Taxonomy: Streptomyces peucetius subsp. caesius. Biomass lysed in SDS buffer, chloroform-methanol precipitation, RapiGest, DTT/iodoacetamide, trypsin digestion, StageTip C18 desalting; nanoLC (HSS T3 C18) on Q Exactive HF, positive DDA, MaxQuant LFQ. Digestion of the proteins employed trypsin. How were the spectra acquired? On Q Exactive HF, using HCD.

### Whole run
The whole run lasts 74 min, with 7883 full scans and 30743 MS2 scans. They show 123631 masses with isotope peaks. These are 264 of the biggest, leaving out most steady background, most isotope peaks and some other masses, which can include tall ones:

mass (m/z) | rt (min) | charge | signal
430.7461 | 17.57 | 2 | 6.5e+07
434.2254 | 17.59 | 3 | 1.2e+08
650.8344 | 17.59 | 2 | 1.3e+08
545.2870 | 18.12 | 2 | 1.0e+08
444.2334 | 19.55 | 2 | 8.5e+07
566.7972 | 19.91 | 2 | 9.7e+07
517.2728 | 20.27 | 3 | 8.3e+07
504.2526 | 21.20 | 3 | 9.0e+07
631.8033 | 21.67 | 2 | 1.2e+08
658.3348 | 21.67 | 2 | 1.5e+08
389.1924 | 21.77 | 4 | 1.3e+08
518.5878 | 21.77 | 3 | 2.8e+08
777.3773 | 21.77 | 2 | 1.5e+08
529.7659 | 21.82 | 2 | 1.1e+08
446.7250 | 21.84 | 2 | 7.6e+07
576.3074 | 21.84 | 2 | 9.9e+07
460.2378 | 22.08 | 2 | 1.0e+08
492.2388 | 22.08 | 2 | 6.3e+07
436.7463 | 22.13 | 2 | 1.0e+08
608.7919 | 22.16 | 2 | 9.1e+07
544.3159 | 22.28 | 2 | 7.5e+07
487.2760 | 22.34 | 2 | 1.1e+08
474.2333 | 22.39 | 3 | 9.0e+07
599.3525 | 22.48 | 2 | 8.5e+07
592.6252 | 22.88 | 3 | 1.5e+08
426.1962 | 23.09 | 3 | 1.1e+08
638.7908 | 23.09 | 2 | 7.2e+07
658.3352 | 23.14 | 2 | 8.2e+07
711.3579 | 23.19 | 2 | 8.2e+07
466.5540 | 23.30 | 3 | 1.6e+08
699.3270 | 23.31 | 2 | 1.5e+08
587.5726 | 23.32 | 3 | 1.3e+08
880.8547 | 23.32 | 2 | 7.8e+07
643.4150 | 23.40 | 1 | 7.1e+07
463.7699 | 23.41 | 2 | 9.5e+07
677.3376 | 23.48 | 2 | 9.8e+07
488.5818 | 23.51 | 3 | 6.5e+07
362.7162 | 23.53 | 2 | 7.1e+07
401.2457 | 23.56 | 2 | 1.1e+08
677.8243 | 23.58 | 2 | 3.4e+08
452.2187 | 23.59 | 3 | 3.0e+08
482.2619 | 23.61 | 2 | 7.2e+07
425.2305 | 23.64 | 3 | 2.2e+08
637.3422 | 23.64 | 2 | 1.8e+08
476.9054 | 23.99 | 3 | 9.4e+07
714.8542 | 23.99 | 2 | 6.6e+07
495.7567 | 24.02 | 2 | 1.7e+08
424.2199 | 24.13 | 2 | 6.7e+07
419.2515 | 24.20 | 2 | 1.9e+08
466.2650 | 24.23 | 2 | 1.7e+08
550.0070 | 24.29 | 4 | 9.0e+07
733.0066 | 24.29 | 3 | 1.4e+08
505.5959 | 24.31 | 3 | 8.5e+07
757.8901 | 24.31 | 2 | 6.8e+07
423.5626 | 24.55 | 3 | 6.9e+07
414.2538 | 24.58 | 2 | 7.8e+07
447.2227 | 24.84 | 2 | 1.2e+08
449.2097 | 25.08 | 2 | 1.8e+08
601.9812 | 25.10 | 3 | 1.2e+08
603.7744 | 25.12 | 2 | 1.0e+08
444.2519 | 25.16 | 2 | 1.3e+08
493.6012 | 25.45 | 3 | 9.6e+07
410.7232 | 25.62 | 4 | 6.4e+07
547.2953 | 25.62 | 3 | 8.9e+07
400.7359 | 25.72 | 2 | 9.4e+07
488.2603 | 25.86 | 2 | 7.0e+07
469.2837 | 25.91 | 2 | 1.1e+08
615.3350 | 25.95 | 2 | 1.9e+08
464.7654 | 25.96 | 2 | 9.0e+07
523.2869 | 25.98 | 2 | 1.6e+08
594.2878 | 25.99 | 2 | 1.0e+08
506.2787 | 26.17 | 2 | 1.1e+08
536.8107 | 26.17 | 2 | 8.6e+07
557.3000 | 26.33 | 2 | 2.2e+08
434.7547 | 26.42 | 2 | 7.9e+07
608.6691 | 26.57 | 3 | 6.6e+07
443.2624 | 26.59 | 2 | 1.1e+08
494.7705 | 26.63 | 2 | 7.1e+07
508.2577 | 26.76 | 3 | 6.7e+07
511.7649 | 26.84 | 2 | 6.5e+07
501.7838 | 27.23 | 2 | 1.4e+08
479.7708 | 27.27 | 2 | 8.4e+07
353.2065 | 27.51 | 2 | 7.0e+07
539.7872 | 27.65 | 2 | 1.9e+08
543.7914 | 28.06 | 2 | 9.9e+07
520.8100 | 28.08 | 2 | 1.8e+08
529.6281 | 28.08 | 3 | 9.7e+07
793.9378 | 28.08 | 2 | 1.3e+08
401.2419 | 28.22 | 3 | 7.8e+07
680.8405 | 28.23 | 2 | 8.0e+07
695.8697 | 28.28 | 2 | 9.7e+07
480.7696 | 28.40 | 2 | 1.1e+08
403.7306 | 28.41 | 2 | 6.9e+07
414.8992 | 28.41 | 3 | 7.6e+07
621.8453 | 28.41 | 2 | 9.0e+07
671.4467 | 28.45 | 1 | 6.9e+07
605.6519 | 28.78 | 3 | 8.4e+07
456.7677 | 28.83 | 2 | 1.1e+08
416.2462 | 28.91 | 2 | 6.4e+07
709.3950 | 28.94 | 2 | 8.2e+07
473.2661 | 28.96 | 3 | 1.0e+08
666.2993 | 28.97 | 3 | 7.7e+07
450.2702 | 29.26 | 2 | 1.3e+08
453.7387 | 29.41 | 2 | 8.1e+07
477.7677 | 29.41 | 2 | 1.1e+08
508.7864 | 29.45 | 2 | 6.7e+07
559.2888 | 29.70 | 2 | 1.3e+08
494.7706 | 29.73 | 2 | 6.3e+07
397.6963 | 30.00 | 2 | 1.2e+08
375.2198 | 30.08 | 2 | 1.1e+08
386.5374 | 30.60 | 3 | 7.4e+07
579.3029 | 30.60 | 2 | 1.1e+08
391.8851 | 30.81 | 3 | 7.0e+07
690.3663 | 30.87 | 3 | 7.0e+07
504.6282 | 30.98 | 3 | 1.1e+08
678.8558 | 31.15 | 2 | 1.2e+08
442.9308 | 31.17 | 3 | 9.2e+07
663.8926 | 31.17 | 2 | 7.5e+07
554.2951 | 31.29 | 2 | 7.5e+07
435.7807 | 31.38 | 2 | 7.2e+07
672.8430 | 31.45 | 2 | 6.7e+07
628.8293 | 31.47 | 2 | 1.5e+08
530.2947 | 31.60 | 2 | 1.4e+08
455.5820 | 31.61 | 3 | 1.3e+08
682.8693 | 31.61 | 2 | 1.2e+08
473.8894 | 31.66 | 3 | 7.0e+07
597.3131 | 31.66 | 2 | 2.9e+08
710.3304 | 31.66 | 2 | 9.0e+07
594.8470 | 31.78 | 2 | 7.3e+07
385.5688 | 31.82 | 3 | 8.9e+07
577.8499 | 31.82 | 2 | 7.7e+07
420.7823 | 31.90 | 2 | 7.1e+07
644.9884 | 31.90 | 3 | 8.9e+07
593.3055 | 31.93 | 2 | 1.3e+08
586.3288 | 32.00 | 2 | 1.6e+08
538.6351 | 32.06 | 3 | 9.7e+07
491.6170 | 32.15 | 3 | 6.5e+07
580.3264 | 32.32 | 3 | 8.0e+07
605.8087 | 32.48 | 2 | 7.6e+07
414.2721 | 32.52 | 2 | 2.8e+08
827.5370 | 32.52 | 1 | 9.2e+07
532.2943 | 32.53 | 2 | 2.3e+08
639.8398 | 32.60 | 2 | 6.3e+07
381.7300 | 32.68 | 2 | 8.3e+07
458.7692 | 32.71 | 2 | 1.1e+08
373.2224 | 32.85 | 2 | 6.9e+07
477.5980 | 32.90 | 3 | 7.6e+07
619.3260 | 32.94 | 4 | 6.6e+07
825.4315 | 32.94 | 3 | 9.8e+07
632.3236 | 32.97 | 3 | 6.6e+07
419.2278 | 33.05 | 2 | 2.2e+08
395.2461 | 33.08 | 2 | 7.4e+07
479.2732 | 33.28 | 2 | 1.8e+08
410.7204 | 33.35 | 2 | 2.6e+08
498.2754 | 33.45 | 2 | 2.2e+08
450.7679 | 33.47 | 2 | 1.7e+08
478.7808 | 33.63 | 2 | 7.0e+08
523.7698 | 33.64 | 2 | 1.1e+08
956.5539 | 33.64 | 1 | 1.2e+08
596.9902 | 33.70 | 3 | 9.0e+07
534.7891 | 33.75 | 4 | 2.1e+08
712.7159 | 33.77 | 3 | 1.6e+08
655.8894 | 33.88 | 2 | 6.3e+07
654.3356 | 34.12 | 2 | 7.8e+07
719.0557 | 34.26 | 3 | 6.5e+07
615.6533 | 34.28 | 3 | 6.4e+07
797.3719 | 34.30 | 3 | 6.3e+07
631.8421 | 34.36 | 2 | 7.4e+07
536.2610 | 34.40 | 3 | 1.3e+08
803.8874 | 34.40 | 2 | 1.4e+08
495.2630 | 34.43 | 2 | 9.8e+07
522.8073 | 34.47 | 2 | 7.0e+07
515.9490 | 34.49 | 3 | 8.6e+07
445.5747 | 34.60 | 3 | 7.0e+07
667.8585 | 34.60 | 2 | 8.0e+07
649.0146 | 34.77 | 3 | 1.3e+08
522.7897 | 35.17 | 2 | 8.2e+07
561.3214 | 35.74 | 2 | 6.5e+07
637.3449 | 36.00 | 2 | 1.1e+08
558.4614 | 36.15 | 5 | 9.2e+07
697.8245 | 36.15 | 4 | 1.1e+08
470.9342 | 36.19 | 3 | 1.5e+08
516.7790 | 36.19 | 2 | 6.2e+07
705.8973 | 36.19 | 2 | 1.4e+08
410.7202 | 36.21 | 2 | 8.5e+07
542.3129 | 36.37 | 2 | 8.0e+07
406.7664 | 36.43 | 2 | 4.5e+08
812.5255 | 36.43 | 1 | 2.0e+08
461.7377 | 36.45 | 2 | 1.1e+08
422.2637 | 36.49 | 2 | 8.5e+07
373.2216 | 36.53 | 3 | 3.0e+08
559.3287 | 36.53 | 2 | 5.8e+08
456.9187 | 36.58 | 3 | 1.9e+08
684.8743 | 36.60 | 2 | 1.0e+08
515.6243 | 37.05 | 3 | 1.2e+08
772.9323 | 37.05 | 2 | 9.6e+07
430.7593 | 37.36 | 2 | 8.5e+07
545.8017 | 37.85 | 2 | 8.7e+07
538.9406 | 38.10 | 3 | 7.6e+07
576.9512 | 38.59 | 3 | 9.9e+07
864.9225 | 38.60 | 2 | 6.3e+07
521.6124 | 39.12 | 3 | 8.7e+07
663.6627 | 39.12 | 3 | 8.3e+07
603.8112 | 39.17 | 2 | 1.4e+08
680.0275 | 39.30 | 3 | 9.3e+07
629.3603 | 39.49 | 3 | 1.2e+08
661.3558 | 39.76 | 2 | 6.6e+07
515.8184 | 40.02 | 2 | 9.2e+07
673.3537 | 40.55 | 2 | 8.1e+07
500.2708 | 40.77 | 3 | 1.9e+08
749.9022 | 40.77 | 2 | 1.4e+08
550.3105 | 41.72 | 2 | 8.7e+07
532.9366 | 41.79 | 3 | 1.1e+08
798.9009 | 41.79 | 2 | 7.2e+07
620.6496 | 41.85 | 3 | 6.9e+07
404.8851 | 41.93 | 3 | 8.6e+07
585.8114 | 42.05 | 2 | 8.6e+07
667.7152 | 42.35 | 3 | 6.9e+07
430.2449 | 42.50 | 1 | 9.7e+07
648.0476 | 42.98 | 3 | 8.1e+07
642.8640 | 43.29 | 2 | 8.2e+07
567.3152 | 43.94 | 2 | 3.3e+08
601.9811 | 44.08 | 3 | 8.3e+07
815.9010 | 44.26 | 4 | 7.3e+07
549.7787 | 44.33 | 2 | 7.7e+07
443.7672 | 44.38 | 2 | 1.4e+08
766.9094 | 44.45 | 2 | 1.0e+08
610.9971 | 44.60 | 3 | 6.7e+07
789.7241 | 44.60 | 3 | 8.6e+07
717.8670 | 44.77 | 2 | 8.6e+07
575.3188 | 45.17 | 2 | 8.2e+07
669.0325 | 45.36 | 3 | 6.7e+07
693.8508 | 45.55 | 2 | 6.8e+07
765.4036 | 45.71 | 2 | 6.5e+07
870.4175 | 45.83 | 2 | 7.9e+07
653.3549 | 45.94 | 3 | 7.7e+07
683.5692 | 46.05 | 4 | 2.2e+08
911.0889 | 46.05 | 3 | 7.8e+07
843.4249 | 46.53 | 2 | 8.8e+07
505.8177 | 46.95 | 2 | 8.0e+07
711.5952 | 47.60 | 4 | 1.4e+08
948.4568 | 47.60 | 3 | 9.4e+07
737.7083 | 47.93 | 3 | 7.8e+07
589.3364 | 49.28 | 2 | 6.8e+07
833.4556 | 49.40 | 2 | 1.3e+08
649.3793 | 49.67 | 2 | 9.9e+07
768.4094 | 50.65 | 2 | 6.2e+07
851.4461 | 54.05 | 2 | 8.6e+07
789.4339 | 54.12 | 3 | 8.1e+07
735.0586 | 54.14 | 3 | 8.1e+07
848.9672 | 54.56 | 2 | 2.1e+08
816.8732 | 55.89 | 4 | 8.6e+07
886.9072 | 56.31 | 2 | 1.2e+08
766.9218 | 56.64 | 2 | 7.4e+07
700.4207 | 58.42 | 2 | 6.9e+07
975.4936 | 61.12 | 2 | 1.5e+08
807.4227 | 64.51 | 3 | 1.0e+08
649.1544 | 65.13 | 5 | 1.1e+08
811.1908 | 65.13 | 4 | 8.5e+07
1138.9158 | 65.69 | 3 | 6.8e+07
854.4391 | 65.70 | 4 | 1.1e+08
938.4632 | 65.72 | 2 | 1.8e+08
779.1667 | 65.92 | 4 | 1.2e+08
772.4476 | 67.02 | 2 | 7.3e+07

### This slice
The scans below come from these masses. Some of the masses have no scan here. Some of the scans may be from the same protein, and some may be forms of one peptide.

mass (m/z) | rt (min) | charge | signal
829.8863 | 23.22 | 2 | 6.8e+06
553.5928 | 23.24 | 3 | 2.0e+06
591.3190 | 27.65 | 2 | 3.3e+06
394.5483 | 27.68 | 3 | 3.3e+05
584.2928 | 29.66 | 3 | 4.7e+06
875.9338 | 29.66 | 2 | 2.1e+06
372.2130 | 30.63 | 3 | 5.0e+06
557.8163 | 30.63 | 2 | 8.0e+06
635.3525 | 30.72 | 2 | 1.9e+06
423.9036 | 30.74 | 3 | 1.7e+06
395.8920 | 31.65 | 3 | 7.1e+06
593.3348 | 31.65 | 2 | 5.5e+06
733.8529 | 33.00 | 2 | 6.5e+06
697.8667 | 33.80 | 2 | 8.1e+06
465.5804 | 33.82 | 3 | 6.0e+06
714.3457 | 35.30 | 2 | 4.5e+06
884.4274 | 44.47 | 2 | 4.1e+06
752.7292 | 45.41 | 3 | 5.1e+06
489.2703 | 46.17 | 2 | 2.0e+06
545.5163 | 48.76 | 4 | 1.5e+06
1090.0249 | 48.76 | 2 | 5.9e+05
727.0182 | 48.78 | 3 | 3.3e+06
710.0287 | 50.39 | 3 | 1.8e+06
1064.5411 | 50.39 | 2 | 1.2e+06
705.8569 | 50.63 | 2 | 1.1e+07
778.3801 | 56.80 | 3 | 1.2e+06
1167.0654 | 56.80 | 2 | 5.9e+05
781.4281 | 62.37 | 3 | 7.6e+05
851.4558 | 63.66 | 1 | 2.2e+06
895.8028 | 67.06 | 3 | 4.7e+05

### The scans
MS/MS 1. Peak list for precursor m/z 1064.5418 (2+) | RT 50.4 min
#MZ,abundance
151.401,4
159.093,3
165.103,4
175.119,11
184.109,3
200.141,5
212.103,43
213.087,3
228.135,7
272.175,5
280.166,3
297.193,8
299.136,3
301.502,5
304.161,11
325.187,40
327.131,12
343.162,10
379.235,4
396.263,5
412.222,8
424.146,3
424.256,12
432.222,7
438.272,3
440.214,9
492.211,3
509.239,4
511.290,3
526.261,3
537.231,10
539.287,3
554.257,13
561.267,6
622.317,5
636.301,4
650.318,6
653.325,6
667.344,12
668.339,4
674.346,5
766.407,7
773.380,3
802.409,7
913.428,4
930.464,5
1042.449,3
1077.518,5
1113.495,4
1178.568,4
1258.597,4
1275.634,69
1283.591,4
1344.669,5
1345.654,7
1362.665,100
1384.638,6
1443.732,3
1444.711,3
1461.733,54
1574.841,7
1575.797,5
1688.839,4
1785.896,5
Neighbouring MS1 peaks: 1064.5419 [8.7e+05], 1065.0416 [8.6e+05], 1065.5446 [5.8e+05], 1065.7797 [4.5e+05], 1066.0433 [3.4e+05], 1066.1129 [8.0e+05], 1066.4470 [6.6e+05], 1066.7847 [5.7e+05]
Peptide matches:
1. INDPNIVSPTFQQLEQER: near certain
Peaks accounted for: 1362.665 [y11] | 1275.634 [y10] | 1461.733 [y12] | 212.103 [int PN] | 325.187 [int PNI] | 554.257 [b5] | 327.131 [int NDP] | 424.256 [int PNIV] | 667.344 [b6] | 304.161 [y2] | 175.119 [y1] | 343.162 [b3] | 537.231 [b5-NH3] | 440.214 [b4] | 412.222 [a4] | 432.222 [y3] | 1345.654 [y11-NH3] | 1574.841 [y13] | 228.135 [b2] | 802.409 [y6] | 766.407 [b7] | 561.267 [y4] | 650.318 [b6-NH3] | 930.464 [y7] | 1785.896 [y15] | 1344.669 [y11-H2O] | 674.346 [y5] | 1077.518 [y8] | 200.141 [a2] | 1688.839 [y14] | 1178.568 [y9] | 913.428 [y7-NH3] | 1258.597 [y10-NH3] | 511.290 [int PNIVS] | 1443.732 [y12-H2O] | 213.087 [int DP] | 526.261 [a5] | 1444.711 [y12-NH3] | 184.109 [int PN-CO]

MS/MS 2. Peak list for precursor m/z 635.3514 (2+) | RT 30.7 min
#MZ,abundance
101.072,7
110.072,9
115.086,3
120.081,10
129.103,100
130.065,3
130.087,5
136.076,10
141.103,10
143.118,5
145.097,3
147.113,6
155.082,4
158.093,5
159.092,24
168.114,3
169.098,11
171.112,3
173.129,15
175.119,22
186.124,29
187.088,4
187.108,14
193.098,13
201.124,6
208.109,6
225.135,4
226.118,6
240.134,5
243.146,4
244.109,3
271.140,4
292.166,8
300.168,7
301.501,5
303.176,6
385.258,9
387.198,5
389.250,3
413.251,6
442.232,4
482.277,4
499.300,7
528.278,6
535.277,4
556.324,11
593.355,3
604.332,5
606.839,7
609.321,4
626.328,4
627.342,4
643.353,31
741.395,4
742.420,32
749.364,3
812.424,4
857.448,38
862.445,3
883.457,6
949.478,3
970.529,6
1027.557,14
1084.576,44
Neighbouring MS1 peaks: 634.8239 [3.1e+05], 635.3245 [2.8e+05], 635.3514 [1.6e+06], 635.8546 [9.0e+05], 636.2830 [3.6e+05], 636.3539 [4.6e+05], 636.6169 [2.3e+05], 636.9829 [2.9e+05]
Peptide matches:
1. GKGGIDVSGPLNR: near certain
Peaks accounted for: 1084.576 [y11] | 857.448 [y8] | 742.420 [y7] | 643.353 [y6] | 186.124 [b2] | 175.119 [y1] | 187.108 [int VS] | 1027.557 [y10] | 169.098 [b2-NH3] | 556.324 [y5] | 385.258 [a5] | 499.300 [y4] | 300.168 [b4] | 606.839 [y12^2+] | 413.251 [b5] | 528.278 [b6] | 226.118 [b3-NH3] | 970.529 [y9] | 158.093 [y1-NH3] | 143.118 [int GI-CO] | 626.328 [y6-NH3] | 225.135 [b3-H2O] | 243.146 [b3] | 155.082 [int GP] | 627.342 [b7] | 482.277 [y4-NH3] | 168.114 [b2-H2O] | 171.112 [int GI]

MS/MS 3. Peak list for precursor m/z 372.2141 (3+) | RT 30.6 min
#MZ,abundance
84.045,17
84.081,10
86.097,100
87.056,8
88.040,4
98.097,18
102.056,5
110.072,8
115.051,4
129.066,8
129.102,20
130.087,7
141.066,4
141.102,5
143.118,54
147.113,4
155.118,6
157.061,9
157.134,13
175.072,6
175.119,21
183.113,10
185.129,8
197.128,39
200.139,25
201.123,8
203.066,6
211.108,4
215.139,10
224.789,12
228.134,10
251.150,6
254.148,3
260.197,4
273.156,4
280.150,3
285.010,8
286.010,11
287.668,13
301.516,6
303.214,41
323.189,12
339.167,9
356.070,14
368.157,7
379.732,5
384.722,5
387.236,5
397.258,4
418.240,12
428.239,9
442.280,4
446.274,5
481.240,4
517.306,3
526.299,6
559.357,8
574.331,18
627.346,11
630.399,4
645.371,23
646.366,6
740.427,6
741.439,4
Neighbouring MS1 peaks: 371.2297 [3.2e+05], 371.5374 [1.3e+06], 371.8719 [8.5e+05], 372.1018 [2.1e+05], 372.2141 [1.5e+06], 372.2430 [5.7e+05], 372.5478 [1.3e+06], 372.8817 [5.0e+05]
Peptide matches:
1. ELNLAGVDKR: near certain
Peaks accounted for: 86.097 [imm(L/I)] | 303.214 [y2] | 200.139 [int LN-CO] | 645.371 [y6] | 175.119 [y1] | 574.331 [y5] | 84.045 [imm(E-H2O)] | 157.134 [int LA-CO] | 287.668 [y5^2+] | 418.240 [y3] | 323.189 [y6^2+] | 627.346 [y6-H2O] | 215.139 [a2] | 228.134 [int LN] | 84.081 [imm(K-NH3)] | 339.167 [b3-H2O] | 428.239 [y8-NH3^2+] | 185.129 [int LA] | 87.056 [imm(N)] | 129.066 [int AG] | 740.427 [y7-H2O] | 102.056 [a1] | 379.732 [y7^2+] | 741.439 [y7-NH3] | 88.040 [imm(D)] | 517.306 [y4]

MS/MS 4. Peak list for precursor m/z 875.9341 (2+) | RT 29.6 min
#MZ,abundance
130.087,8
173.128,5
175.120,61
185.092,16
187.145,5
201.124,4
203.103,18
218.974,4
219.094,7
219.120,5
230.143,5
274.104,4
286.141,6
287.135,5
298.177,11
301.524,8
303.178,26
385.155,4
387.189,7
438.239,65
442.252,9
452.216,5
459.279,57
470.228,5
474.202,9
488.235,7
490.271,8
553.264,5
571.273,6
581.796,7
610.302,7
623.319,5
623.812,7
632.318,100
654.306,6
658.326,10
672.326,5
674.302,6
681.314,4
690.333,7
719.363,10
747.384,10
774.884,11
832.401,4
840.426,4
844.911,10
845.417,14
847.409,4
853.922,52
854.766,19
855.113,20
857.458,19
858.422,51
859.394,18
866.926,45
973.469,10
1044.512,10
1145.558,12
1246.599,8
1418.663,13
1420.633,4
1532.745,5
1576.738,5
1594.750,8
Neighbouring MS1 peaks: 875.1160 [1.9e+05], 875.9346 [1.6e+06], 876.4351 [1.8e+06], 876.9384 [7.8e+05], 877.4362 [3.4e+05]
Peptide matches:
1. TTLGDTTADSLTDRQR: very likely
Peaks accounted for: 632.318 [y11^2+] | 175.120 [y1] | 459.279 [y3] | 866.926 [p-H2O^2+] | 303.178 [y2] | 857.458 [y7-H2O] | 203.103 [b2] | 185.092 [b2-H2O] | 1418.663 [y13-NH3] | 1145.558 [y10-NH3] | 774.884 [y14^2+] | 298.177 [b3-H2O] | 658.326 [y5-NH3] | 973.469 [y8-NH3] | 1044.512 [y9-NH3] | 442.252 [y3-NH3] | 1246.599 [y11-NH3] | 387.189 [int TLGD] | 690.333 [b7] | 488.235 [b5] | 581.796 [y10^2+] | 286.141 [int LGD] | 571.273 [b6-H2O] | 672.326 [b7-H2O] | 1576.738 [b15] | 173.128 [int SL-CO] | 623.319 [y11-H2O^2+] | 470.228 [b5-H2O] | 681.314 [y12-NH3^2+] | 201.124 [int SL] | 274.104 [int GDT]

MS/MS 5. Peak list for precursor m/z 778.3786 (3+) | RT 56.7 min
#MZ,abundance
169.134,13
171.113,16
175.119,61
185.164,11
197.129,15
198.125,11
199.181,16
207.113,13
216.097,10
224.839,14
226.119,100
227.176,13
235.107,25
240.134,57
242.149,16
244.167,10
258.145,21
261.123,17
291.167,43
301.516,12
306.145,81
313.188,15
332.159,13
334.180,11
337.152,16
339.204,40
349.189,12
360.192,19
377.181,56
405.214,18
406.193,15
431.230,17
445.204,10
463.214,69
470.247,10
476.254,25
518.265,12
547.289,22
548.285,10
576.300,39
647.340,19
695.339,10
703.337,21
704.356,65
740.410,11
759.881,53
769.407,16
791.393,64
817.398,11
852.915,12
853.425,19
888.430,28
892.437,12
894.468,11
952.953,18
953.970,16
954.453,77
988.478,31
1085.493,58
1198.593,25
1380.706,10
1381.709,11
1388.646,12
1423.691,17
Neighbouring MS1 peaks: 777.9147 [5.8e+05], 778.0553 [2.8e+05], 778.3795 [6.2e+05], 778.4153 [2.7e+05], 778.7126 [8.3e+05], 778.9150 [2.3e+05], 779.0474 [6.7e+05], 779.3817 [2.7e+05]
Peptide matches:
1. AAYAVAFSEPQIMYSGAIGDGSK: near certain
Peaks accounted for: 226.119 [int PQ] | 306.145 [b3] | 954.453 [y10] | 463.214 [y5] | 704.356 [y8] | 791.393 [y9] | 1085.493 [y11] | 377.181 [b4] | 291.167 [y3] | 339.204 [int PQI] | 576.300 [y6] | 476.254 [b5] | 235.107 [int AY] | 547.289 [b6] | 703.337 [y14-H2O^2+] | 647.340 [y7] | 405.214 [int AYAV] | 1423.691 [y14] | 242.149 [int QI] | 171.113 [int AV] | 406.193 [y4] | 207.113 [int AY-CO] | 349.189 [a4] | 198.125 [int PQ-CO] | 216.097 [int SGA] | 470.247 [int PQIM] | 445.204 [y5-H2O]

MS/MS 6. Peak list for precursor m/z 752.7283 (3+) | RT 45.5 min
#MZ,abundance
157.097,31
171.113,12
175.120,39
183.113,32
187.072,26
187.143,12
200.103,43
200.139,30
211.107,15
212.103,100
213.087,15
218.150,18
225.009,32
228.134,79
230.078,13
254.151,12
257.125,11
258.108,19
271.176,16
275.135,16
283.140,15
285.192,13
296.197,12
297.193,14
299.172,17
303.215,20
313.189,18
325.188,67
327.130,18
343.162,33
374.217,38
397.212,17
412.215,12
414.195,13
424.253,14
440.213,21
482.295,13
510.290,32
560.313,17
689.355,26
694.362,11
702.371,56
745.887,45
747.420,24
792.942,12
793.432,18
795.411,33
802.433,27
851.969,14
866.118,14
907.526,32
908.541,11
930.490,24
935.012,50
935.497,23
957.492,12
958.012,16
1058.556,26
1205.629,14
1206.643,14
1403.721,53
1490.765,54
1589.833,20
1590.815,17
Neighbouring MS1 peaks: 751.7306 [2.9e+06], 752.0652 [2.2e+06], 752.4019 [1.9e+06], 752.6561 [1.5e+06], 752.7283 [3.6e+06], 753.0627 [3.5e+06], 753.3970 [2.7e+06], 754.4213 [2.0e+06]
Compared with scan 1, the neutral mass is about 128.09 Da heavier. Shared peaks include scan 1's b2, b3 and b4. Shifted by that mass: scan 1's y1 to 303.215 (y2 here), y3 to 560.313 (y4 here), y4 to 689.355 (y5 here), y5 to 802.433 (y6 here), y6 to 930.490 (y7 here).
Peptide matches:
1. INDPNIVSPTFQQLEQERK: near certain
Peaks accounted for: 228.134 [b2] | 325.188 [int PNI] | 702.371 [y11^2+] | 1490.765 [y12] | 1403.721 [y11] | 745.887 [y12^2+] | 343.162 [b3] | 795.411 [y13^2+] | 200.139 [a2] | 802.433 [y6] | 1058.556 [y8] | 689.355 [y5] | 930.490 [y7] | 440.213 [b4] | 303.215 [y2] | 1589.833 [y13] | 327.130 [int NDP] | 560.313 [y4] | 211.107 [b2-NH3] | 424.253 [int PNIV] | 851.969 [y14^2+] | 1205.629 [y9] | 412.215 [a4] | 957.492 [y16^2+]

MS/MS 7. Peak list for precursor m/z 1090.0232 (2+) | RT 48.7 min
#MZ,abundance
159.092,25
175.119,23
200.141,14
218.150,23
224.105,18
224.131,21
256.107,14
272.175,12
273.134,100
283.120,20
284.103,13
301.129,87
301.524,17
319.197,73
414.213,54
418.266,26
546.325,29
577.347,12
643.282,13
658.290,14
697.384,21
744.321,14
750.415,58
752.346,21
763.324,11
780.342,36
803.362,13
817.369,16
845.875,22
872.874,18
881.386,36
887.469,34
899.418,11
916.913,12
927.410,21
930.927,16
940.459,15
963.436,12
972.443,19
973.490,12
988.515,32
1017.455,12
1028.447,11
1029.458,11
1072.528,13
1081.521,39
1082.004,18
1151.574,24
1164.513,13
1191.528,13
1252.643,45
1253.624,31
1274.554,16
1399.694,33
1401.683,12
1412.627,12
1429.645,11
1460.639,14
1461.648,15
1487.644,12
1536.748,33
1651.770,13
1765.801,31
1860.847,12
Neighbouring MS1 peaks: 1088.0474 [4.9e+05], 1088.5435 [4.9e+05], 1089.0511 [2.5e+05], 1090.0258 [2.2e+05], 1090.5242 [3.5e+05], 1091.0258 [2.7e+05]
Peptide matches:
1. NWINDHFTYTHGFGAVTAK: near certain
Peaks accounted for: 273.134 [a2] | 301.129 [b2] | 319.197 [y3] | 750.415 [y8] | 414.213 [b3] | 1252.643 [y12] | 1081.521 [p-NH3^2+] | 780.342 [b6] | 881.386 [b15^2+] | 887.469 [y9] | 1399.694 [y13] | 1536.748 [y14] | 988.515 [y10] | 1765.801 [y16] | 546.325 [y6] | 418.266 [y4] | 159.092 [imm(W)] | 1151.574 [y11] | 218.150 [y2] | 845.875 [b14^2+] | 752.346 [a6] | 927.410 [b7] | 283.120 [b2-H2O] | 972.443 [b17-H2O^2+] | 872.874 [b15-NH3^2+] | 817.369 [b13^2+] | 1274.554 [b10-H2O] | 930.927 [b16^2+] | 200.141 [y2-H2O] | 284.103 [b2-NH3] | 1191.528 [b9] | 643.282 [b5] | 1651.770 [y15] | 1860.847 [b16] | 1412.627 [b11-NH3] | 763.324 [b6-NH3] | 1029.458 [b8 isotope] | 899.418 [a7] | 1429.645 [b11] | 1028.447 [b8]

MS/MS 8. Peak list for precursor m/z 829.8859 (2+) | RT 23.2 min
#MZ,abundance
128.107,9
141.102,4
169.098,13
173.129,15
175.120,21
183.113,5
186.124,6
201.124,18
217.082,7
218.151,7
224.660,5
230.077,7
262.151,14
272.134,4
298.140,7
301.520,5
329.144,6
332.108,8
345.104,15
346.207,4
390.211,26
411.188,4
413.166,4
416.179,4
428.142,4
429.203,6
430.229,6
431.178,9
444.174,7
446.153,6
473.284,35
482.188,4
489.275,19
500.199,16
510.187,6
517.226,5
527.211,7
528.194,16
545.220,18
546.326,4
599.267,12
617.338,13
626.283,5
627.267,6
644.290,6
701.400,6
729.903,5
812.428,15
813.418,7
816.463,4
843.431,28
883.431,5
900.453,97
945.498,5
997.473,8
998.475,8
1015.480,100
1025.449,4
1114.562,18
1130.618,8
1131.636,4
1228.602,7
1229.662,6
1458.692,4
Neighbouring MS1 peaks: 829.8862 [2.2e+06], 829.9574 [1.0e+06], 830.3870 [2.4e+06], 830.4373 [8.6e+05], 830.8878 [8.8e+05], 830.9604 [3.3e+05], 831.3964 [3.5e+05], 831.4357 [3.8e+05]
Peptide matches:
1. VTDDNVDGPEQVQSR: near certain
Peaks accounted for: 1015.480 [y9] | 900.453 [y8] | 843.431 [y7] | 390.211 [y3] | 175.120 [y1] | 489.275 [y4] | 545.220 [b5] | 1114.562 [y10] | 201.124 [b2] | 528.194 [b5-NH3] | 345.104 [int DDN] | 173.129 [a2] | 262.151 [y2] | 617.338 [y5] | 431.178 [b4] | 998.475 [y9-H2O isotope] | 997.473 [y9-H2O] | 332.108 [int TDD] | 1228.602 [y11] | 298.140 [b3-H2O] | 230.077 [int DN] | 444.174 [int DDNV] | 217.082 [int TD] | 527.211 [b5-H2O] | 644.290 [b6] | 446.153 [int TDDN] | 627.267 [b6-NH3] | 329.144 [int DNV] | 626.283 [b6-H2O] | 183.113 [b2-H2O] | 883.431 [y8-NH3] | 517.226 [a5] | 413.166 [b4-H2O]

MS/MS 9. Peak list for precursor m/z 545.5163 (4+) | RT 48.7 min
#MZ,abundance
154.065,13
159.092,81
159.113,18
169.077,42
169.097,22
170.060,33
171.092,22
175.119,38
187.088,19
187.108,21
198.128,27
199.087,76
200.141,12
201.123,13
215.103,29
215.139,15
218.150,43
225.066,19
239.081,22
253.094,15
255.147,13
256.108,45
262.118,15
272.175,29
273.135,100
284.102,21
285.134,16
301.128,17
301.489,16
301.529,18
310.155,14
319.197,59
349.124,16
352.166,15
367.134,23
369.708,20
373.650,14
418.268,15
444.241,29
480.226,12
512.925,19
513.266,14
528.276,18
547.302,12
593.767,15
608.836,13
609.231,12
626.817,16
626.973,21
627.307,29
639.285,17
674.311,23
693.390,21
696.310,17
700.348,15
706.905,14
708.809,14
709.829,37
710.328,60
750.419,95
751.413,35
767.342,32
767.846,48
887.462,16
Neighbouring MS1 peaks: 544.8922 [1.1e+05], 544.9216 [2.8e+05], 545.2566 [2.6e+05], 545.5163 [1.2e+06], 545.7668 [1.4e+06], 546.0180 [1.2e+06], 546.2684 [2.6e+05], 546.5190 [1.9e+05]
Same neutral mass as scan 7, at another charge and at about the same time. Shared peaks include that scan's b2, y2, y3, y4, y8 and y9.
Peptide matches:
1. NWINDHFTYTHGFGAVTAK: near certain
Peaks accounted for: 273.135 [a2] | 750.419 [y8] | 159.092 [imm(W)] | 319.197 [y3] | 218.150 [y2] | 627.307 [y17^3+ isotope] | 444.241 [y9^2+] | 367.134 [int NDH] | 693.390 [y7] | 284.102 [b2-NH3] | 626.973 [y17^3+] | 512.925 [y14^3+] | 301.128 [b2] | 626.817 [y12^2+] | 887.462 [y9] | 700.348 [y13^2+] | 418.268 [y4] | 262.118 [int GFG] | 201.123 [y2-NH3] | 200.141 [y2-H2O]

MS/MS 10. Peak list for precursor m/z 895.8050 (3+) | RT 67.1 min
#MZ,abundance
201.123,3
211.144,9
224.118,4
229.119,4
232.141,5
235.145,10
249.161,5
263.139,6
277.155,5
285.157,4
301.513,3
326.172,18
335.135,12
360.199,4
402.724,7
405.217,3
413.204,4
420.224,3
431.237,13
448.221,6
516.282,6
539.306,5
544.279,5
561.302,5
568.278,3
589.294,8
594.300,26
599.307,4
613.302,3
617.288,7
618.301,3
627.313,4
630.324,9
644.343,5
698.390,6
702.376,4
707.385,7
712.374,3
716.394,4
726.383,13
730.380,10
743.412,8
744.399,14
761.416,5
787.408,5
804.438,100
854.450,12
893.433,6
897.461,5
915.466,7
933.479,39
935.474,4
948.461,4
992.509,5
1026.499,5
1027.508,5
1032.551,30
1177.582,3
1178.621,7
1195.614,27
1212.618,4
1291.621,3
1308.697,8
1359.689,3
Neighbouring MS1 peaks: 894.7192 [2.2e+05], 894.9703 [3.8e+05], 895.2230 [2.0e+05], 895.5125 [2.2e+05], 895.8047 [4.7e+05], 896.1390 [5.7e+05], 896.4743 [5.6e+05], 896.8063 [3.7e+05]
Peptide matches:
1. YGNLLTVPLDSGFLYVEPIYAQGR: near certain
Peaks accounted for: 804.438 [y7] | 933.479 [y8] | 1032.551 [y9] | 1195.614 [y10] | 594.300 [y5] | 326.172 [int PLD] | 744.399 [b7-NH3] | 431.237 [y4] | 335.135 [b3] | 235.145 [int YV-CO] | 211.144 [int PL] | 630.324 [int PIYAQG] | 1308.697 [y11] | 743.412 [b7-H2O] | 402.724 [y7^2+] | 707.385 [y6] | 915.466 [y8-H2O] | 448.221 [b4] | 263.139 [int YV] | 644.343 [b6-H2O] | 761.416 [b7] | 277.155 [int LY] | 249.161 [int LY-CO] | 787.408 [y7-NH3] | 544.279 [b5-NH3] | 232.141 [y2] | 561.302 [b5] | 285.157 [int GNL] | 360.199 [y3] | 1212.618 [b12-H2O] | 413.204 [int PLDS] | 229.119 [int LD] | 201.123 [int TV] | 420.224 [a4] | 1359.689 [b13-H2O] | 405.217 [int SGFL]

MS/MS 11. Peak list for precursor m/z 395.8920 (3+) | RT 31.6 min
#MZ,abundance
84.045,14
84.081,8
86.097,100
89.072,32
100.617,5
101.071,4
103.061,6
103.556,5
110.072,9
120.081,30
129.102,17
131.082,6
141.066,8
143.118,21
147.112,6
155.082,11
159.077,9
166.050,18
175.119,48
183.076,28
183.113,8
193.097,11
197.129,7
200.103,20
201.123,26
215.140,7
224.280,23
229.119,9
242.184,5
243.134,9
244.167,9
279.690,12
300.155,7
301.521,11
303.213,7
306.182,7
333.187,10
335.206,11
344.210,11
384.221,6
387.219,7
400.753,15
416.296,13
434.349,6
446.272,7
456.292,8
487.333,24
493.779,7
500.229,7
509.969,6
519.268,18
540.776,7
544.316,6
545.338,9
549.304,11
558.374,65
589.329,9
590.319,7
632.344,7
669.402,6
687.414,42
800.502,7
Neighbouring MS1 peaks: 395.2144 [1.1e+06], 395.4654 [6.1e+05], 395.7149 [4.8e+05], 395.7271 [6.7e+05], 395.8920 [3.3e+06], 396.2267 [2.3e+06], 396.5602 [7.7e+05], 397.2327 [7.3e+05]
Peptide matches:
1. AQADLEAALKR: near certain
Peaks accounted for: 86.097 [imm(L/I)] | 558.374 [y5] | 175.119 [y1] | 687.414 [y6] | 183.076 [b2-NH3] | 201.123 [int DL-CO] | 487.333 [y4] | 200.103 [b2] | 400.753 [y7^2+] | 84.045 [imm(E-H2O)] | 416.296 [y3] | 279.690 [y5^2+] | 335.206 [y6-H2O^2+] | 549.304 [y10-NH3^2+] | 344.210 [y6^2+] | 244.167 [y4^2+] | 229.119 [int DL] | 243.134 [int LE] | 84.081 [imm(K-NH3)] | 300.155 [int ADL] | 303.213 [y2] | 493.779 [y9^2+] | 215.140 [int LE-CO] | 800.502 [y7] | 669.402 [y6-H2O] | 242.184 [int LK] | 101.071 [imm(Q)]

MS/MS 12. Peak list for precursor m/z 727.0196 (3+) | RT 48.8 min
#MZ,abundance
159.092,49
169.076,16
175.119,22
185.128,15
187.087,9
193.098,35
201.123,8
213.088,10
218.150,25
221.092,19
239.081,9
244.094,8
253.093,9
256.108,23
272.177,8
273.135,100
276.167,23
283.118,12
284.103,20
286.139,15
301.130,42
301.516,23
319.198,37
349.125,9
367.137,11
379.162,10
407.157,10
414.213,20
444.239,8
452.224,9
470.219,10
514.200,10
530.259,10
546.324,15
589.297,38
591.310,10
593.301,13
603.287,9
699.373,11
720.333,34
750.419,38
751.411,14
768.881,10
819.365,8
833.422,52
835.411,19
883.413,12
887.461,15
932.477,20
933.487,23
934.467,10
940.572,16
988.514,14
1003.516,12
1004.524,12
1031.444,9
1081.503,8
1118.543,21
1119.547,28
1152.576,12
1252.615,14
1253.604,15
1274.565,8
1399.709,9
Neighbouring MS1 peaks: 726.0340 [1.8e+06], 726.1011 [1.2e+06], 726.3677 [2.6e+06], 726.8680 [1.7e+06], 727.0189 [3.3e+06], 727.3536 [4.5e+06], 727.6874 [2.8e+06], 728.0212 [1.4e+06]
The same neutral mass as scan 9, in a different charge state and at about the same time. The peaks in common include scan 9's b2, y2, y3, y8, y9 and y9^2+.
Peptide matches:
1. NWINDHFTYTHGFGAVTAK: near certain
Peaks accounted for: 273.135 [a2] | 159.092 [imm(W)] | 301.130 [b2] | 750.419 [y8] | 319.198 [y3] | 218.150 [y2] | 284.103 [b2-NH3] | 414.213 [b3] | 887.461 [y9] | 546.324 [y6] | 988.514 [y10] | 1252.615 [y12] | 883.413 [y16^2+] | 283.118 [b2-H2O] | 367.137 [int NDH] | 514.200 [int NDHF] | 768.881 [y14^2+] | 1399.709 [y13] | 201.123 [y2-NH3] | 444.239 [y9^2+] | 1274.565 [b10-H2O]

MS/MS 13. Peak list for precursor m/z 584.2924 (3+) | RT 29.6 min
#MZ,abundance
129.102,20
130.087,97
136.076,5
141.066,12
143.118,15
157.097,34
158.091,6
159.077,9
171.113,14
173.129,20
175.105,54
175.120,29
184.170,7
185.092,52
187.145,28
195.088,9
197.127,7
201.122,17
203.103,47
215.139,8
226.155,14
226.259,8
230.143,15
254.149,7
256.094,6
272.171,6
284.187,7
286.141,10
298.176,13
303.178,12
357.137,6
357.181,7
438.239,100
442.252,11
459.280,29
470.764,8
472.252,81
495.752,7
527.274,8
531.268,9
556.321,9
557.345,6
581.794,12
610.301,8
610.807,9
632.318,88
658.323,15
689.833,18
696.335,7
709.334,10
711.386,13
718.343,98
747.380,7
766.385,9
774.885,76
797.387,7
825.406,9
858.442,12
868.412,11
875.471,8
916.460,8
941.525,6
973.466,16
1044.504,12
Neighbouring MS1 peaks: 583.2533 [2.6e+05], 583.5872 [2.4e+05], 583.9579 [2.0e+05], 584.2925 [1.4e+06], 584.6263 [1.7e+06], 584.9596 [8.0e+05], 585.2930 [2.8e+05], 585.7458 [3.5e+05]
Same neutral mass as scan 4, in a different charge state and at about the same time. Recurring here: scan 4's b2, y1, y2, y3, y10^2+, y11^2+ and y14^2+.
Peptide matches:
1. TTLGDTTADSLTDRQR: near certain
Peaks accounted for: 438.239 [y7^2+] | 718.343 [y13^2+] | 632.318 [y11^2+] | 774.885 [y14^2+] | 185.092 [b2-H2O] | 203.103 [b2] | 175.120 [y1] | 459.280 [y3] | 187.145 [int TL-CO] | 173.129 [int SL-CO] | 689.833 [y12^2+] | 201.122 [int SL] | 973.466 [y8-NH3] | 230.143 [y3^2+] | 658.323 [y5-NH3] | 143.118 [int LG-CO] | 171.113 [int LG] | 298.176 [b3-H2O] | 1044.504 [y9-NH3] | 581.794 [y10^2+] | 303.178 [y2] | 858.442 [y7-NH3] | 442.252 [y3-NH3] | 709.334 [y13-H2O^2+] | 286.141 [int LGD] | 825.406 [y15^2+] | 531.268 [y9^2+] | 215.139 [int TL] | 875.471 [y7] | 495.752 [y8^2+] | 197.127 [int TL-H2O] | 158.091 [y1-NH3]

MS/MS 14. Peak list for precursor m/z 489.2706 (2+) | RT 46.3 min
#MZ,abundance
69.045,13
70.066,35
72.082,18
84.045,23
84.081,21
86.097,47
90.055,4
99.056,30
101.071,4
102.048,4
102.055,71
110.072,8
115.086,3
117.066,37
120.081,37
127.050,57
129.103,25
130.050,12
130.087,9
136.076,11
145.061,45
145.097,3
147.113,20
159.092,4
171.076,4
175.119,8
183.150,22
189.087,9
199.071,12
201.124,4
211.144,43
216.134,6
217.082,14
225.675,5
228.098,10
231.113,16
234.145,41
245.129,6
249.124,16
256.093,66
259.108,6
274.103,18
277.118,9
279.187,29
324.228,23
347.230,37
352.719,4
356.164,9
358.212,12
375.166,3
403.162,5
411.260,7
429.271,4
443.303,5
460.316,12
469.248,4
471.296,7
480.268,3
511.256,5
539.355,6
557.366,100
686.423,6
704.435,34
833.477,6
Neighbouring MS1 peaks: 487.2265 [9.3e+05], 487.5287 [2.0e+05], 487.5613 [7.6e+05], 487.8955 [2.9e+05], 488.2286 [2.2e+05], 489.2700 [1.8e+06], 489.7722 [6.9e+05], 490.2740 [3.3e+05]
Peptide matches:
1. GSEFPLLSK: near certain
Peaks accounted for: 557.366 [y5] | 102.055 [imm(E)] | 256.093 [b3-H2O] | 127.050 [b2-H2O] | 86.097 [imm(L/I)] | 145.061 [b2] | 211.144 [int PL] | 234.145 [y2] | 347.230 [y3] | 117.066 [a2] | 120.081 [imm(F)] | 70.066 [imm(P)] | 704.435 [y6] | 279.187 [y5^2+] | 129.103 [y1-H2O] | 324.228 [int PLL] | 84.045 [imm(E-H2O)] | 183.150 [int PL-CO] | 84.081 [imm(K-NH3)] | 147.113 [y1] | 274.103 [b3] | 249.124 [int EF-CO] | 217.082 [int SE] | 358.212 [int FPL] | 199.071 [int SE-H2O] | 460.316 [y4] | 130.087 [y1-NH3] | 189.087 [int SE-CO] | 277.118 [int EF] | 411.260 [int PLLS] | 471.296 [int FPLL] | 216.134 [y2-H2O] | 833.477 [y7] | 539.355 [y5-H2O] | 245.129 [int FP] | 686.423 [y6-H2O] | 259.108 [int EF-H2O] | 403.162 [b4-H2O] | 352.719 [y6^2+] | 201.124 [int LS] | 480.268 [p-H2O^2+]

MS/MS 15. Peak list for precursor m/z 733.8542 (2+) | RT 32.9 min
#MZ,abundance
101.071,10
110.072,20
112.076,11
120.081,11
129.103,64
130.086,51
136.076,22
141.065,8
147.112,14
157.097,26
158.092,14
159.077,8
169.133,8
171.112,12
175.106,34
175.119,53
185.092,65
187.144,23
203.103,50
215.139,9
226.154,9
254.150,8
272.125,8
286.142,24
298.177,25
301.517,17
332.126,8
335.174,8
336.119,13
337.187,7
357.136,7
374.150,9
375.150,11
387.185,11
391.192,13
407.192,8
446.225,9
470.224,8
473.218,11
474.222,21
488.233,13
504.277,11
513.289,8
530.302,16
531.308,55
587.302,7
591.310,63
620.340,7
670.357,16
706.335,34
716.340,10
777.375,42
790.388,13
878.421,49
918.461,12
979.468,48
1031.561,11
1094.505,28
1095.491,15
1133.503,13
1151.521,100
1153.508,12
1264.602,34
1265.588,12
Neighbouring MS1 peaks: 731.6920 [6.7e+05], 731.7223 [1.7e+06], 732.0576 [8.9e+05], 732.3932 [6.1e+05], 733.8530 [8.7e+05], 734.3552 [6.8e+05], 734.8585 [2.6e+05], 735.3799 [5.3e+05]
Compared with scan 4, the neutral mass is about 284.16 Da lighter. The peaks in common include scan 4's b2, b5 and y1.
Peptide matches:
1. TTLGDTTADSLTDR: near certain
Peaks accounted for: 1151.521 [y11] | 185.092 [b2-H2O] | 591.310 [y5] | 175.119 [y1] | 203.103 [b2] | 878.421 [y8] | 979.468 [y9] | 777.375 [y7] | 175.106 [a2] | 1264.602 [y12] | 706.335 [y6] | 1094.505 [y10] | 298.177 [b3-H2O] | 286.142 [int LGD] | 187.144 [int TL-CO] | 158.092 [y1-NH3] | 391.192 [y3] | 1133.503 [y11-H2O] | 488.233 [b5] | 171.112 [int LG] | 387.185 [int TLGD] | 504.277 [y4] | 375.150 [int GDTT] | 215.139 [int TL] | 470.224 [b5-H2O]

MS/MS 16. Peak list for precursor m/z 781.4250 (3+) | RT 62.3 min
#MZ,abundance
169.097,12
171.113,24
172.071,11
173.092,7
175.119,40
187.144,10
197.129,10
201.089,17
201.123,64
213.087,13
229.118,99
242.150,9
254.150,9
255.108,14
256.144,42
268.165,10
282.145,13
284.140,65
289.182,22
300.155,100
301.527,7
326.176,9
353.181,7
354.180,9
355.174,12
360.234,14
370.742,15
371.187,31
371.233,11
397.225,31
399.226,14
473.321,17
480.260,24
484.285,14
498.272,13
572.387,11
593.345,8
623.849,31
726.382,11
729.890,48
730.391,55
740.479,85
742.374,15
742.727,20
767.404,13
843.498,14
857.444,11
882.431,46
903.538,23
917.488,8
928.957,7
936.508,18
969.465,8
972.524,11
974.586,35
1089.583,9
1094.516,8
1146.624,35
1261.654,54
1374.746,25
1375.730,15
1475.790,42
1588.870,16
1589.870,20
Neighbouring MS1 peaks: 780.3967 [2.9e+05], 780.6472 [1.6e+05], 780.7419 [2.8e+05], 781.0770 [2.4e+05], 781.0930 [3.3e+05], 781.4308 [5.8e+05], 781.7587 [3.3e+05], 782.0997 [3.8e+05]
Peptide matches:
1. VEAVAPWLTIDGDAYPAVIGKR via the M+1 peak: near certain
Peaks accounted for: 300.155 [b3] | 229.118 [b2] | 740.479 [y7] | 284.140 [int PW] | 201.123 [a2] | 730.391 [y14-NH3^2+ isotope] | 1261.654 [y12] | 729.890 [y14-NH3^2+] | 1475.790 [y14] | 256.144 [int PW-CO] | 175.119 [y1] | 1146.624 [y11] | 974.586 [y9] | 397.225 [int PWL] | 1374.746 [y13] | 171.113 [int AV] | 903.538 [y8] | 1589.870 [y15 isotope] | 936.508 [y17^2+] | 201.089 [int EA] | 473.321 [y4] | 1588.870 [y15] | 370.742 [y7^2+] | 360.234 [y3] | 399.226 [b4] | 498.272 [int PWLT] | 282.145 [b3-H2O] | 355.174 [int APW] | 169.097 [int AP] | 726.382 [int PWLTID] | 572.387 [y5] | 268.165 [int VAP] | 242.150 [int AVA] | 173.092 [int EA-CO]

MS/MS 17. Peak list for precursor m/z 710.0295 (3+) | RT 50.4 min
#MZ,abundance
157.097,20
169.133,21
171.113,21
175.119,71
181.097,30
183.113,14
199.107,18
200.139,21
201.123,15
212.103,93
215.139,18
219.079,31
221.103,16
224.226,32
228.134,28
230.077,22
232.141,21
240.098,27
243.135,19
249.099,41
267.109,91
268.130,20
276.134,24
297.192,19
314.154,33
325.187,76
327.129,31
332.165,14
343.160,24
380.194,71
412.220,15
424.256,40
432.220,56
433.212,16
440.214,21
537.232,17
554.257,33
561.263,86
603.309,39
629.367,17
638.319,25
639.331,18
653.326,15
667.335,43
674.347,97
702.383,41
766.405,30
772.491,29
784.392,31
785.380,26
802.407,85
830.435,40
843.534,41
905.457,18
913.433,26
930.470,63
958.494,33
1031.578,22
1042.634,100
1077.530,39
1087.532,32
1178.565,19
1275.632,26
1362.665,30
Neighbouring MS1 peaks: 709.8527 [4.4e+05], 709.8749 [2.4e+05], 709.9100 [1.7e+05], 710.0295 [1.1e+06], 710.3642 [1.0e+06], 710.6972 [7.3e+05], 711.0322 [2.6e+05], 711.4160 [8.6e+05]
Same neutral mass as scan 1, in a different charge state and at about the same time. Recurring here: scan 1's y3, y4, y5, y6, y7, y8, y10 and y11.
Peptide matches:
1. INDPNIVSPTFQQLEQER: near certain
Peaks accounted for: 674.347 [y5] | 561.263 [y4] | 802.407 [y6] | 325.187 [int PNI] | 175.119 [y1] | 930.470 [y7] | 432.220 [y3] | 667.335 [b6] | 424.256 [int PNIV] | 1077.530 [y8] | 554.257 [b5] | 327.129 [int NDP] | 784.392 [y6-H2O] | 766.405 [b7] | 1362.665 [y11] | 228.134 [b2] | 785.380 [y6-NH3] | 913.433 [y7-NH3] | 1275.632 [y10] | 638.319 [y10^2+] | 343.160 [b3] | 200.139 [a2] | 440.214 [b4] | 537.232 [b5-NH3] | 412.220 [a4]
Probably co-isolated: MSLEQQVEELGR (2+), giving 219.079 [b2] | 232.141 [y2] | 332.165 [b3] | 603.309 [y5] | 830.435 [y7] | 958.494 [y8] | 1087.532 [y9]

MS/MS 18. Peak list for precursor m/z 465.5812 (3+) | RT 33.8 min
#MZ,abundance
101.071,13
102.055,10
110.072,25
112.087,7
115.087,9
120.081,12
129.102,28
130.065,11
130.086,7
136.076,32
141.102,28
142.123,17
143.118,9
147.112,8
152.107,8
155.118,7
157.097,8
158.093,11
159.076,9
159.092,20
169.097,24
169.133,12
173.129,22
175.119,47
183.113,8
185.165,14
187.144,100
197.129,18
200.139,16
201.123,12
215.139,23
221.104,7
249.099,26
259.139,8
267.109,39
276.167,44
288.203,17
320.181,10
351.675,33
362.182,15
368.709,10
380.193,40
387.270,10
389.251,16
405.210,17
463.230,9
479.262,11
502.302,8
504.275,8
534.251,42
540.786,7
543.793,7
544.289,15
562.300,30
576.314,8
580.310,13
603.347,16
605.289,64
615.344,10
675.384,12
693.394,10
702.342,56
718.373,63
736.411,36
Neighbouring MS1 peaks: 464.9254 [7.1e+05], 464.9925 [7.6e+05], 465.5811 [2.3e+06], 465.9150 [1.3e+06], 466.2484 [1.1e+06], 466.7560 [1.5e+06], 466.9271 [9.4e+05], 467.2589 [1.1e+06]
Peptide matches:
1. EHLVTLPAEETR: near certain
Peaks accounted for: 187.144 [int TL-CO] | 605.289 [y5] | 702.342 [y6] | 175.119 [y1] | 276.167 [y2] | 534.251 [y4] | 380.193 [b3] | 267.109 [b2] | 351.675 [y6^2+] | 562.300 [b5-H2O] | 141.102 [int PA-CO] | 249.099 [b2-H2O] | 110.072 [imm(H)] | 169.097 [int PA] | 215.139 [int TL] | 173.129 [int VT-CO] | 197.129 [int TL-H2O] | 405.210 [y3] | 362.182 [b3-H2O] | 580.310 [b5] | 675.384 [b6-H2O] | 201.123 [int VT] | 158.093 [y1-NH3] | 479.262 [b4] | 693.394 [b6] | 102.055 [a1] | 183.113 [int VT-H2O] | 259.139 [y2-NH3] | 112.087 [imm(R-NH3)]

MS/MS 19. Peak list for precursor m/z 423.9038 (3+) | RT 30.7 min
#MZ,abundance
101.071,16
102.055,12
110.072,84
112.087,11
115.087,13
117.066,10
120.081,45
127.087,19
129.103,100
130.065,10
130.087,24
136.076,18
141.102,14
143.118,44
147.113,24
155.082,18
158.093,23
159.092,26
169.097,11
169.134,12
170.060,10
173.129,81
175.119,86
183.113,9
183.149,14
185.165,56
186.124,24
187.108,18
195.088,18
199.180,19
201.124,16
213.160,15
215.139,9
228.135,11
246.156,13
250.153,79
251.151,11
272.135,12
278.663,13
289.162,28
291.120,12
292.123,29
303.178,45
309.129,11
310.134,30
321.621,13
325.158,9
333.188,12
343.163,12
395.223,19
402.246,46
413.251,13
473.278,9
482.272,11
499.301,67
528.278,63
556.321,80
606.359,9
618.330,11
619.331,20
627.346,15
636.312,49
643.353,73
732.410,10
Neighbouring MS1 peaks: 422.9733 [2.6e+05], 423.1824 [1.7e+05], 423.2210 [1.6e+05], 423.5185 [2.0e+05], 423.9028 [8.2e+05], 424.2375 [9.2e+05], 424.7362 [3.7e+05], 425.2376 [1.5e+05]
The same neutral mass as scan 2, at another charge and at about the same time. The peaks in common include that scan's b2, b5, b6, b7, y1, y4, y5 and y6.
Peptide matches:
1. GKGGIDVSGPLNR: near certain
Peaks accounted for: 175.119 [y1] | 556.321 [y5] | 250.153 [y4^2+] | 643.353 [y6] | 499.301 [y4] | 528.278 [b6] | 402.246 [y3] | 289.162 [y2] | 186.124 [b2] | 158.093 [y1-NH3] | 627.346 [b7] | 278.663 [y5^2+] | 413.251 [b5] | 272.135 [y2-NH3] | 343.163 [int GGID] | 169.097 [b2-NH3] | 112.087 [imm(R-NH3)] | 228.135 [int GGI] | 482.272 [y4-NH3]

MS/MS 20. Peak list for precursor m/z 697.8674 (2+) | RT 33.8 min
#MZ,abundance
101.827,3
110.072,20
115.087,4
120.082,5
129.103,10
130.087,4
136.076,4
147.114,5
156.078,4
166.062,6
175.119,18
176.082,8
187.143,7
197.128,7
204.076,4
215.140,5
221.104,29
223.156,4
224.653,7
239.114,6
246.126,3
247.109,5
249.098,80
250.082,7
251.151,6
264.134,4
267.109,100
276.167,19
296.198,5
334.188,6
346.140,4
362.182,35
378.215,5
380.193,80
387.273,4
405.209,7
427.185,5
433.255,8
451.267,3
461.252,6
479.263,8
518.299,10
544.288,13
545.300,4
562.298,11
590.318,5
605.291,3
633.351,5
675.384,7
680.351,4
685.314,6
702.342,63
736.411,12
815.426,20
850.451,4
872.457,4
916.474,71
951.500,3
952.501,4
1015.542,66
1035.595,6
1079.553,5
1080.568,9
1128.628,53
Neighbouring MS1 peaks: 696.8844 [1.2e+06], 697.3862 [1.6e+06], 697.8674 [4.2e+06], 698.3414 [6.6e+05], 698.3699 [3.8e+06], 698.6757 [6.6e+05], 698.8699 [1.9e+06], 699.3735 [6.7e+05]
The same neutral mass as scan 18, in a different charge state and at about the same time. Shared peaks include that scan's b2, b3, b4, y1, y2, y3, y5 and y6.
Peptide matches:
1. EHLVTLPAEETR: near certain
Peaks accounted for: 267.109 [b2] | 380.193 [b3] | 249.098 [b2-H2O] | 916.474 [y8] | 1015.542 [y9] | 702.342 [y6] | 1128.628 [y10] | 362.182 [b3-H2O] | 110.072 [imm(H)] | 815.426 [y7] | 276.167 [y2] | 175.119 [y1] | 562.298 [b5-H2O] | 479.263 [b4] | 675.384 [b6-H2O] | 405.209 [y3] | 239.114 [a2] | 461.252 [b4-H2O] | 685.314 [y6-NH3] | 251.151 [int HL] | 427.185 [int PAEE] | 633.351 [y11^2+] | 223.156 [int HL-CO] | 451.267 [a4] | 605.291 [y5]
Probably co-isolated: LTVGATNPHDVLR (2+), giving 215.140 [b2] | 387.273 [y3] | 736.411 [y6] | 850.451 [y7] | 951.500 [y8] | 1079.553 [y10]

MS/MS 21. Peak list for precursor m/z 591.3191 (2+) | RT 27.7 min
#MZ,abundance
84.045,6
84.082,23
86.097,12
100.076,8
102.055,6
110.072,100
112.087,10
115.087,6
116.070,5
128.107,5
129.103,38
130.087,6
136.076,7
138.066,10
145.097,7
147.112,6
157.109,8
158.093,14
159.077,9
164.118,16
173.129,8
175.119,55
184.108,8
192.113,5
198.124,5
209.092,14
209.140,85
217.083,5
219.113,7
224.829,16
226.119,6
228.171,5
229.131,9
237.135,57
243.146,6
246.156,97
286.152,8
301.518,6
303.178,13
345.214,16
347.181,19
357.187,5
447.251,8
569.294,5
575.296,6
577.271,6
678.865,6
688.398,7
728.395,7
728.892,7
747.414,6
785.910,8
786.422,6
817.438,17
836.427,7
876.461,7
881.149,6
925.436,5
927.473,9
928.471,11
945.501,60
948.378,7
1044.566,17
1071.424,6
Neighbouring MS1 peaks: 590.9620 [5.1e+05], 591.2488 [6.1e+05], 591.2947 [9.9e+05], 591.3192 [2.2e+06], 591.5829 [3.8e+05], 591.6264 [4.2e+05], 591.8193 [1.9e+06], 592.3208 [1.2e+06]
Peptide matches:
1. HVQETLIDAR: near certain
Peaks accounted for: 110.072 [imm(H)] | 246.156 [y2] | 209.140 [a2] | 945.501 [y8] | 237.135 [b2] | 175.119 [y1] | 347.181 [b3-H2O] | 1044.566 [y9] | 817.438 [y7] | 158.093 [y1-NH3] | 86.097 [imm(L/I)] | 928.471 [y8-NH3] | 112.087 [imm(R-NH3)] | 229.131 [y2-NH3] | 157.109 [y1-H2O] | 688.398 [y6] | 102.055 [imm(E)] | 84.045 [imm(E-H2O)] | 577.271 [b5-H2O]

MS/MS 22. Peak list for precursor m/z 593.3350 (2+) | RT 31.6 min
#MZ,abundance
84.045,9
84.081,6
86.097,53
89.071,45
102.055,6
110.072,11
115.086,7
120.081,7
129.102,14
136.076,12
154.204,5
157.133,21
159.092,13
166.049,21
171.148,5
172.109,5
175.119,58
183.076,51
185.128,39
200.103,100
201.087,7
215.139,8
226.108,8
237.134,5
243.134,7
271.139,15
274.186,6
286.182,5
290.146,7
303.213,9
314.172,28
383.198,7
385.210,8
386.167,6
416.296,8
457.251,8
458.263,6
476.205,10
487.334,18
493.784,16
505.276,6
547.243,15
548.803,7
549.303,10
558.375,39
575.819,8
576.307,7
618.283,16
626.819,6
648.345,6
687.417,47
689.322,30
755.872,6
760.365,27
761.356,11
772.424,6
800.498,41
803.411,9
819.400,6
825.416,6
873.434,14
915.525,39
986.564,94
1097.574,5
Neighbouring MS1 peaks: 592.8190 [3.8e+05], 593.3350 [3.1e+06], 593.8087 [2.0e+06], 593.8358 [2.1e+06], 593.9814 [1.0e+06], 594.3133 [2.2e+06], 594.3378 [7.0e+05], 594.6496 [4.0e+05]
Same neutral mass as scan 11, in a different charge state and at about the same time. Shared peaks include scan 11's y1, y2, y3, y4, y5, y6, y7 and y9^2+.
Peptide matches:
1. AQADLEAALKR: near certain
Peaks accounted for: 200.103 [b2] | 986.564 [y9] | 175.119 [y1] | 86.097 [imm(L/I)] | 183.076 [b2-NH3] | 687.417 [y6] | 800.498 [y7] | 915.525 [y8] | 558.375 [y5] | 185.128 [int AL] | 314.172 [int LEA] | 157.133 [int AL-CO] | 487.334 [y4] | 493.784 [y9^2+] | 271.139 [b3] | 549.303 [y10-NH3^2+] | 303.213 [y2] | 84.045 [imm(E-H2O)] | 416.296 [y3] | 385.210 [int LEAA] | 215.139 [int LE-CO] | 201.087 [int EA] | 243.134 [int LE] | 548.803 [y10-H2O^2+] | 458.263 [y8^2+] | 102.055 [imm(E)] | 386.167 [b4] | 84.081 [imm(K-NH3)] | 286.182 [y2-NH3] | 172.109 [a2]

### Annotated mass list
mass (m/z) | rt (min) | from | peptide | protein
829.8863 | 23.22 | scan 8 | VTDDNVDGPEQVQSR | UPF0182 protein OGH68_24340 (A0ABY6II32)
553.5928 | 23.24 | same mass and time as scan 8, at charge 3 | VTDDNVDGPEQVQSR | UPF0182 protein OGH68_24340 (A0ABY6II32)
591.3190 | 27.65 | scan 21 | HVQETLIDAR | -
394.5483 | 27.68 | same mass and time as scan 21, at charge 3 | HVQETLIDAR | -
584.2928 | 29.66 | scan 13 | TTLGDTTADSLTDRQR | UPF0182 protein OGH68_24340 (A0ABY6II32)
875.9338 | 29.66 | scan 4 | TTLGDTTADSLTDRQR | UPF0182 protein OGH68_24340 (A0ABY6II32)
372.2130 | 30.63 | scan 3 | ELNLAGVDKR | UPF0182 protein OGH68_24340 (A0ABY6II32)
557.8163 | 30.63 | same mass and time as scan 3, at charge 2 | ELNLAGVDKR | UPF0182 protein OGH68_24340 (A0ABY6II32)
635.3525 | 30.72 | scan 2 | GKGGIDVSGPLNR | UPF0182 protein OGH68_24340 (A0ABY6II32)
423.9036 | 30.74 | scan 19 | GKGGIDVSGPLNR | UPF0182 protein OGH68_24340 (A0ABY6II32)
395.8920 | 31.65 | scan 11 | AQADLEAALKR | UPF0182 protein OGH68_24340 (A0ABY6II32)
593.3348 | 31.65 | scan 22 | AQADLEAALKR | UPF0182 protein OGH68_24340 (A0ABY6II32)
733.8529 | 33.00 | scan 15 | TTLGDTTADSLTDR | UPF0182 protein OGH68_24340 (A0ABY6II32)
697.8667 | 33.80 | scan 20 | EHLVTLPAEETR | -
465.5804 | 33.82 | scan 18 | EHLVTLPAEETR | -
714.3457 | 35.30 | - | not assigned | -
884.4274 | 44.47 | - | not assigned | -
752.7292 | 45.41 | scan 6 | INDPNIVSPTFQQLEQERK | UPF0182 protein OGH68_24340 (A0ABY6II32)
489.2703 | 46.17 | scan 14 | GSEFPLLSK | UPF0182 protein OGH68_24340 (A0ABY6II32)
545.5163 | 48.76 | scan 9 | NWINDHFTYTHGFGAVTAK | UPF0182 protein OGH68_24340 (A0ABY6II32)
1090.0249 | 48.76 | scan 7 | NWINDHFTYTHGFGAVTAK | UPF0182 protein OGH68_24340 (A0ABY6II32)
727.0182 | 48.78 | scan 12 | NWINDHFTYTHGFGAVTAK | UPF0182 protein OGH68_24340 (A0ABY6II32)
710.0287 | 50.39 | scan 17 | INDPNIVSPTFQQLEQER | UPF0182 protein OGH68_24340 (A0ABY6II32)
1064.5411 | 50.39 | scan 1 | INDPNIVSPTFQQLEQER | UPF0182 protein OGH68_24340 (A0ABY6II32)
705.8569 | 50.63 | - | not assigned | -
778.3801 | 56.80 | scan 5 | AAYAVAFSEPQIMYSGAIGDGSK | UPF0182 protein OGH68_24340 (A0ABY6II32)
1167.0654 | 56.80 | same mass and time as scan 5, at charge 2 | AAYAVAFSEPQIMYSGAIGDGSK | UPF0182 protein OGH68_24340 (A0ABY6II32)
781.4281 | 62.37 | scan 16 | VEAVAPWLTIDGDAYPAVIGKR via the M+1 peak | UPF0182 protein OGH68_24340 (A0ABY6II32)
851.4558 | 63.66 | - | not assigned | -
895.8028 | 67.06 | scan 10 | YGNLLTVPLDSGFLYVEPIYAQGR | UPF0182 protein OGH68_24340 (A0ABY6II32)

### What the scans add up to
- Scans 1, 2, 3, 4, 5, 6, 7, 8, 9, 10, 11, 12, 13, 14, 15, 16, 17, 19 and 22: 13 peptides of UPF0182 protein OGH68_24340 (OGH68_24340, A0ABY6II32). These scans cover residues 379-397, 421-449, 516-551, 562-583, 603-618, 782-796, 819-851 and 938-948 of its 988 residues.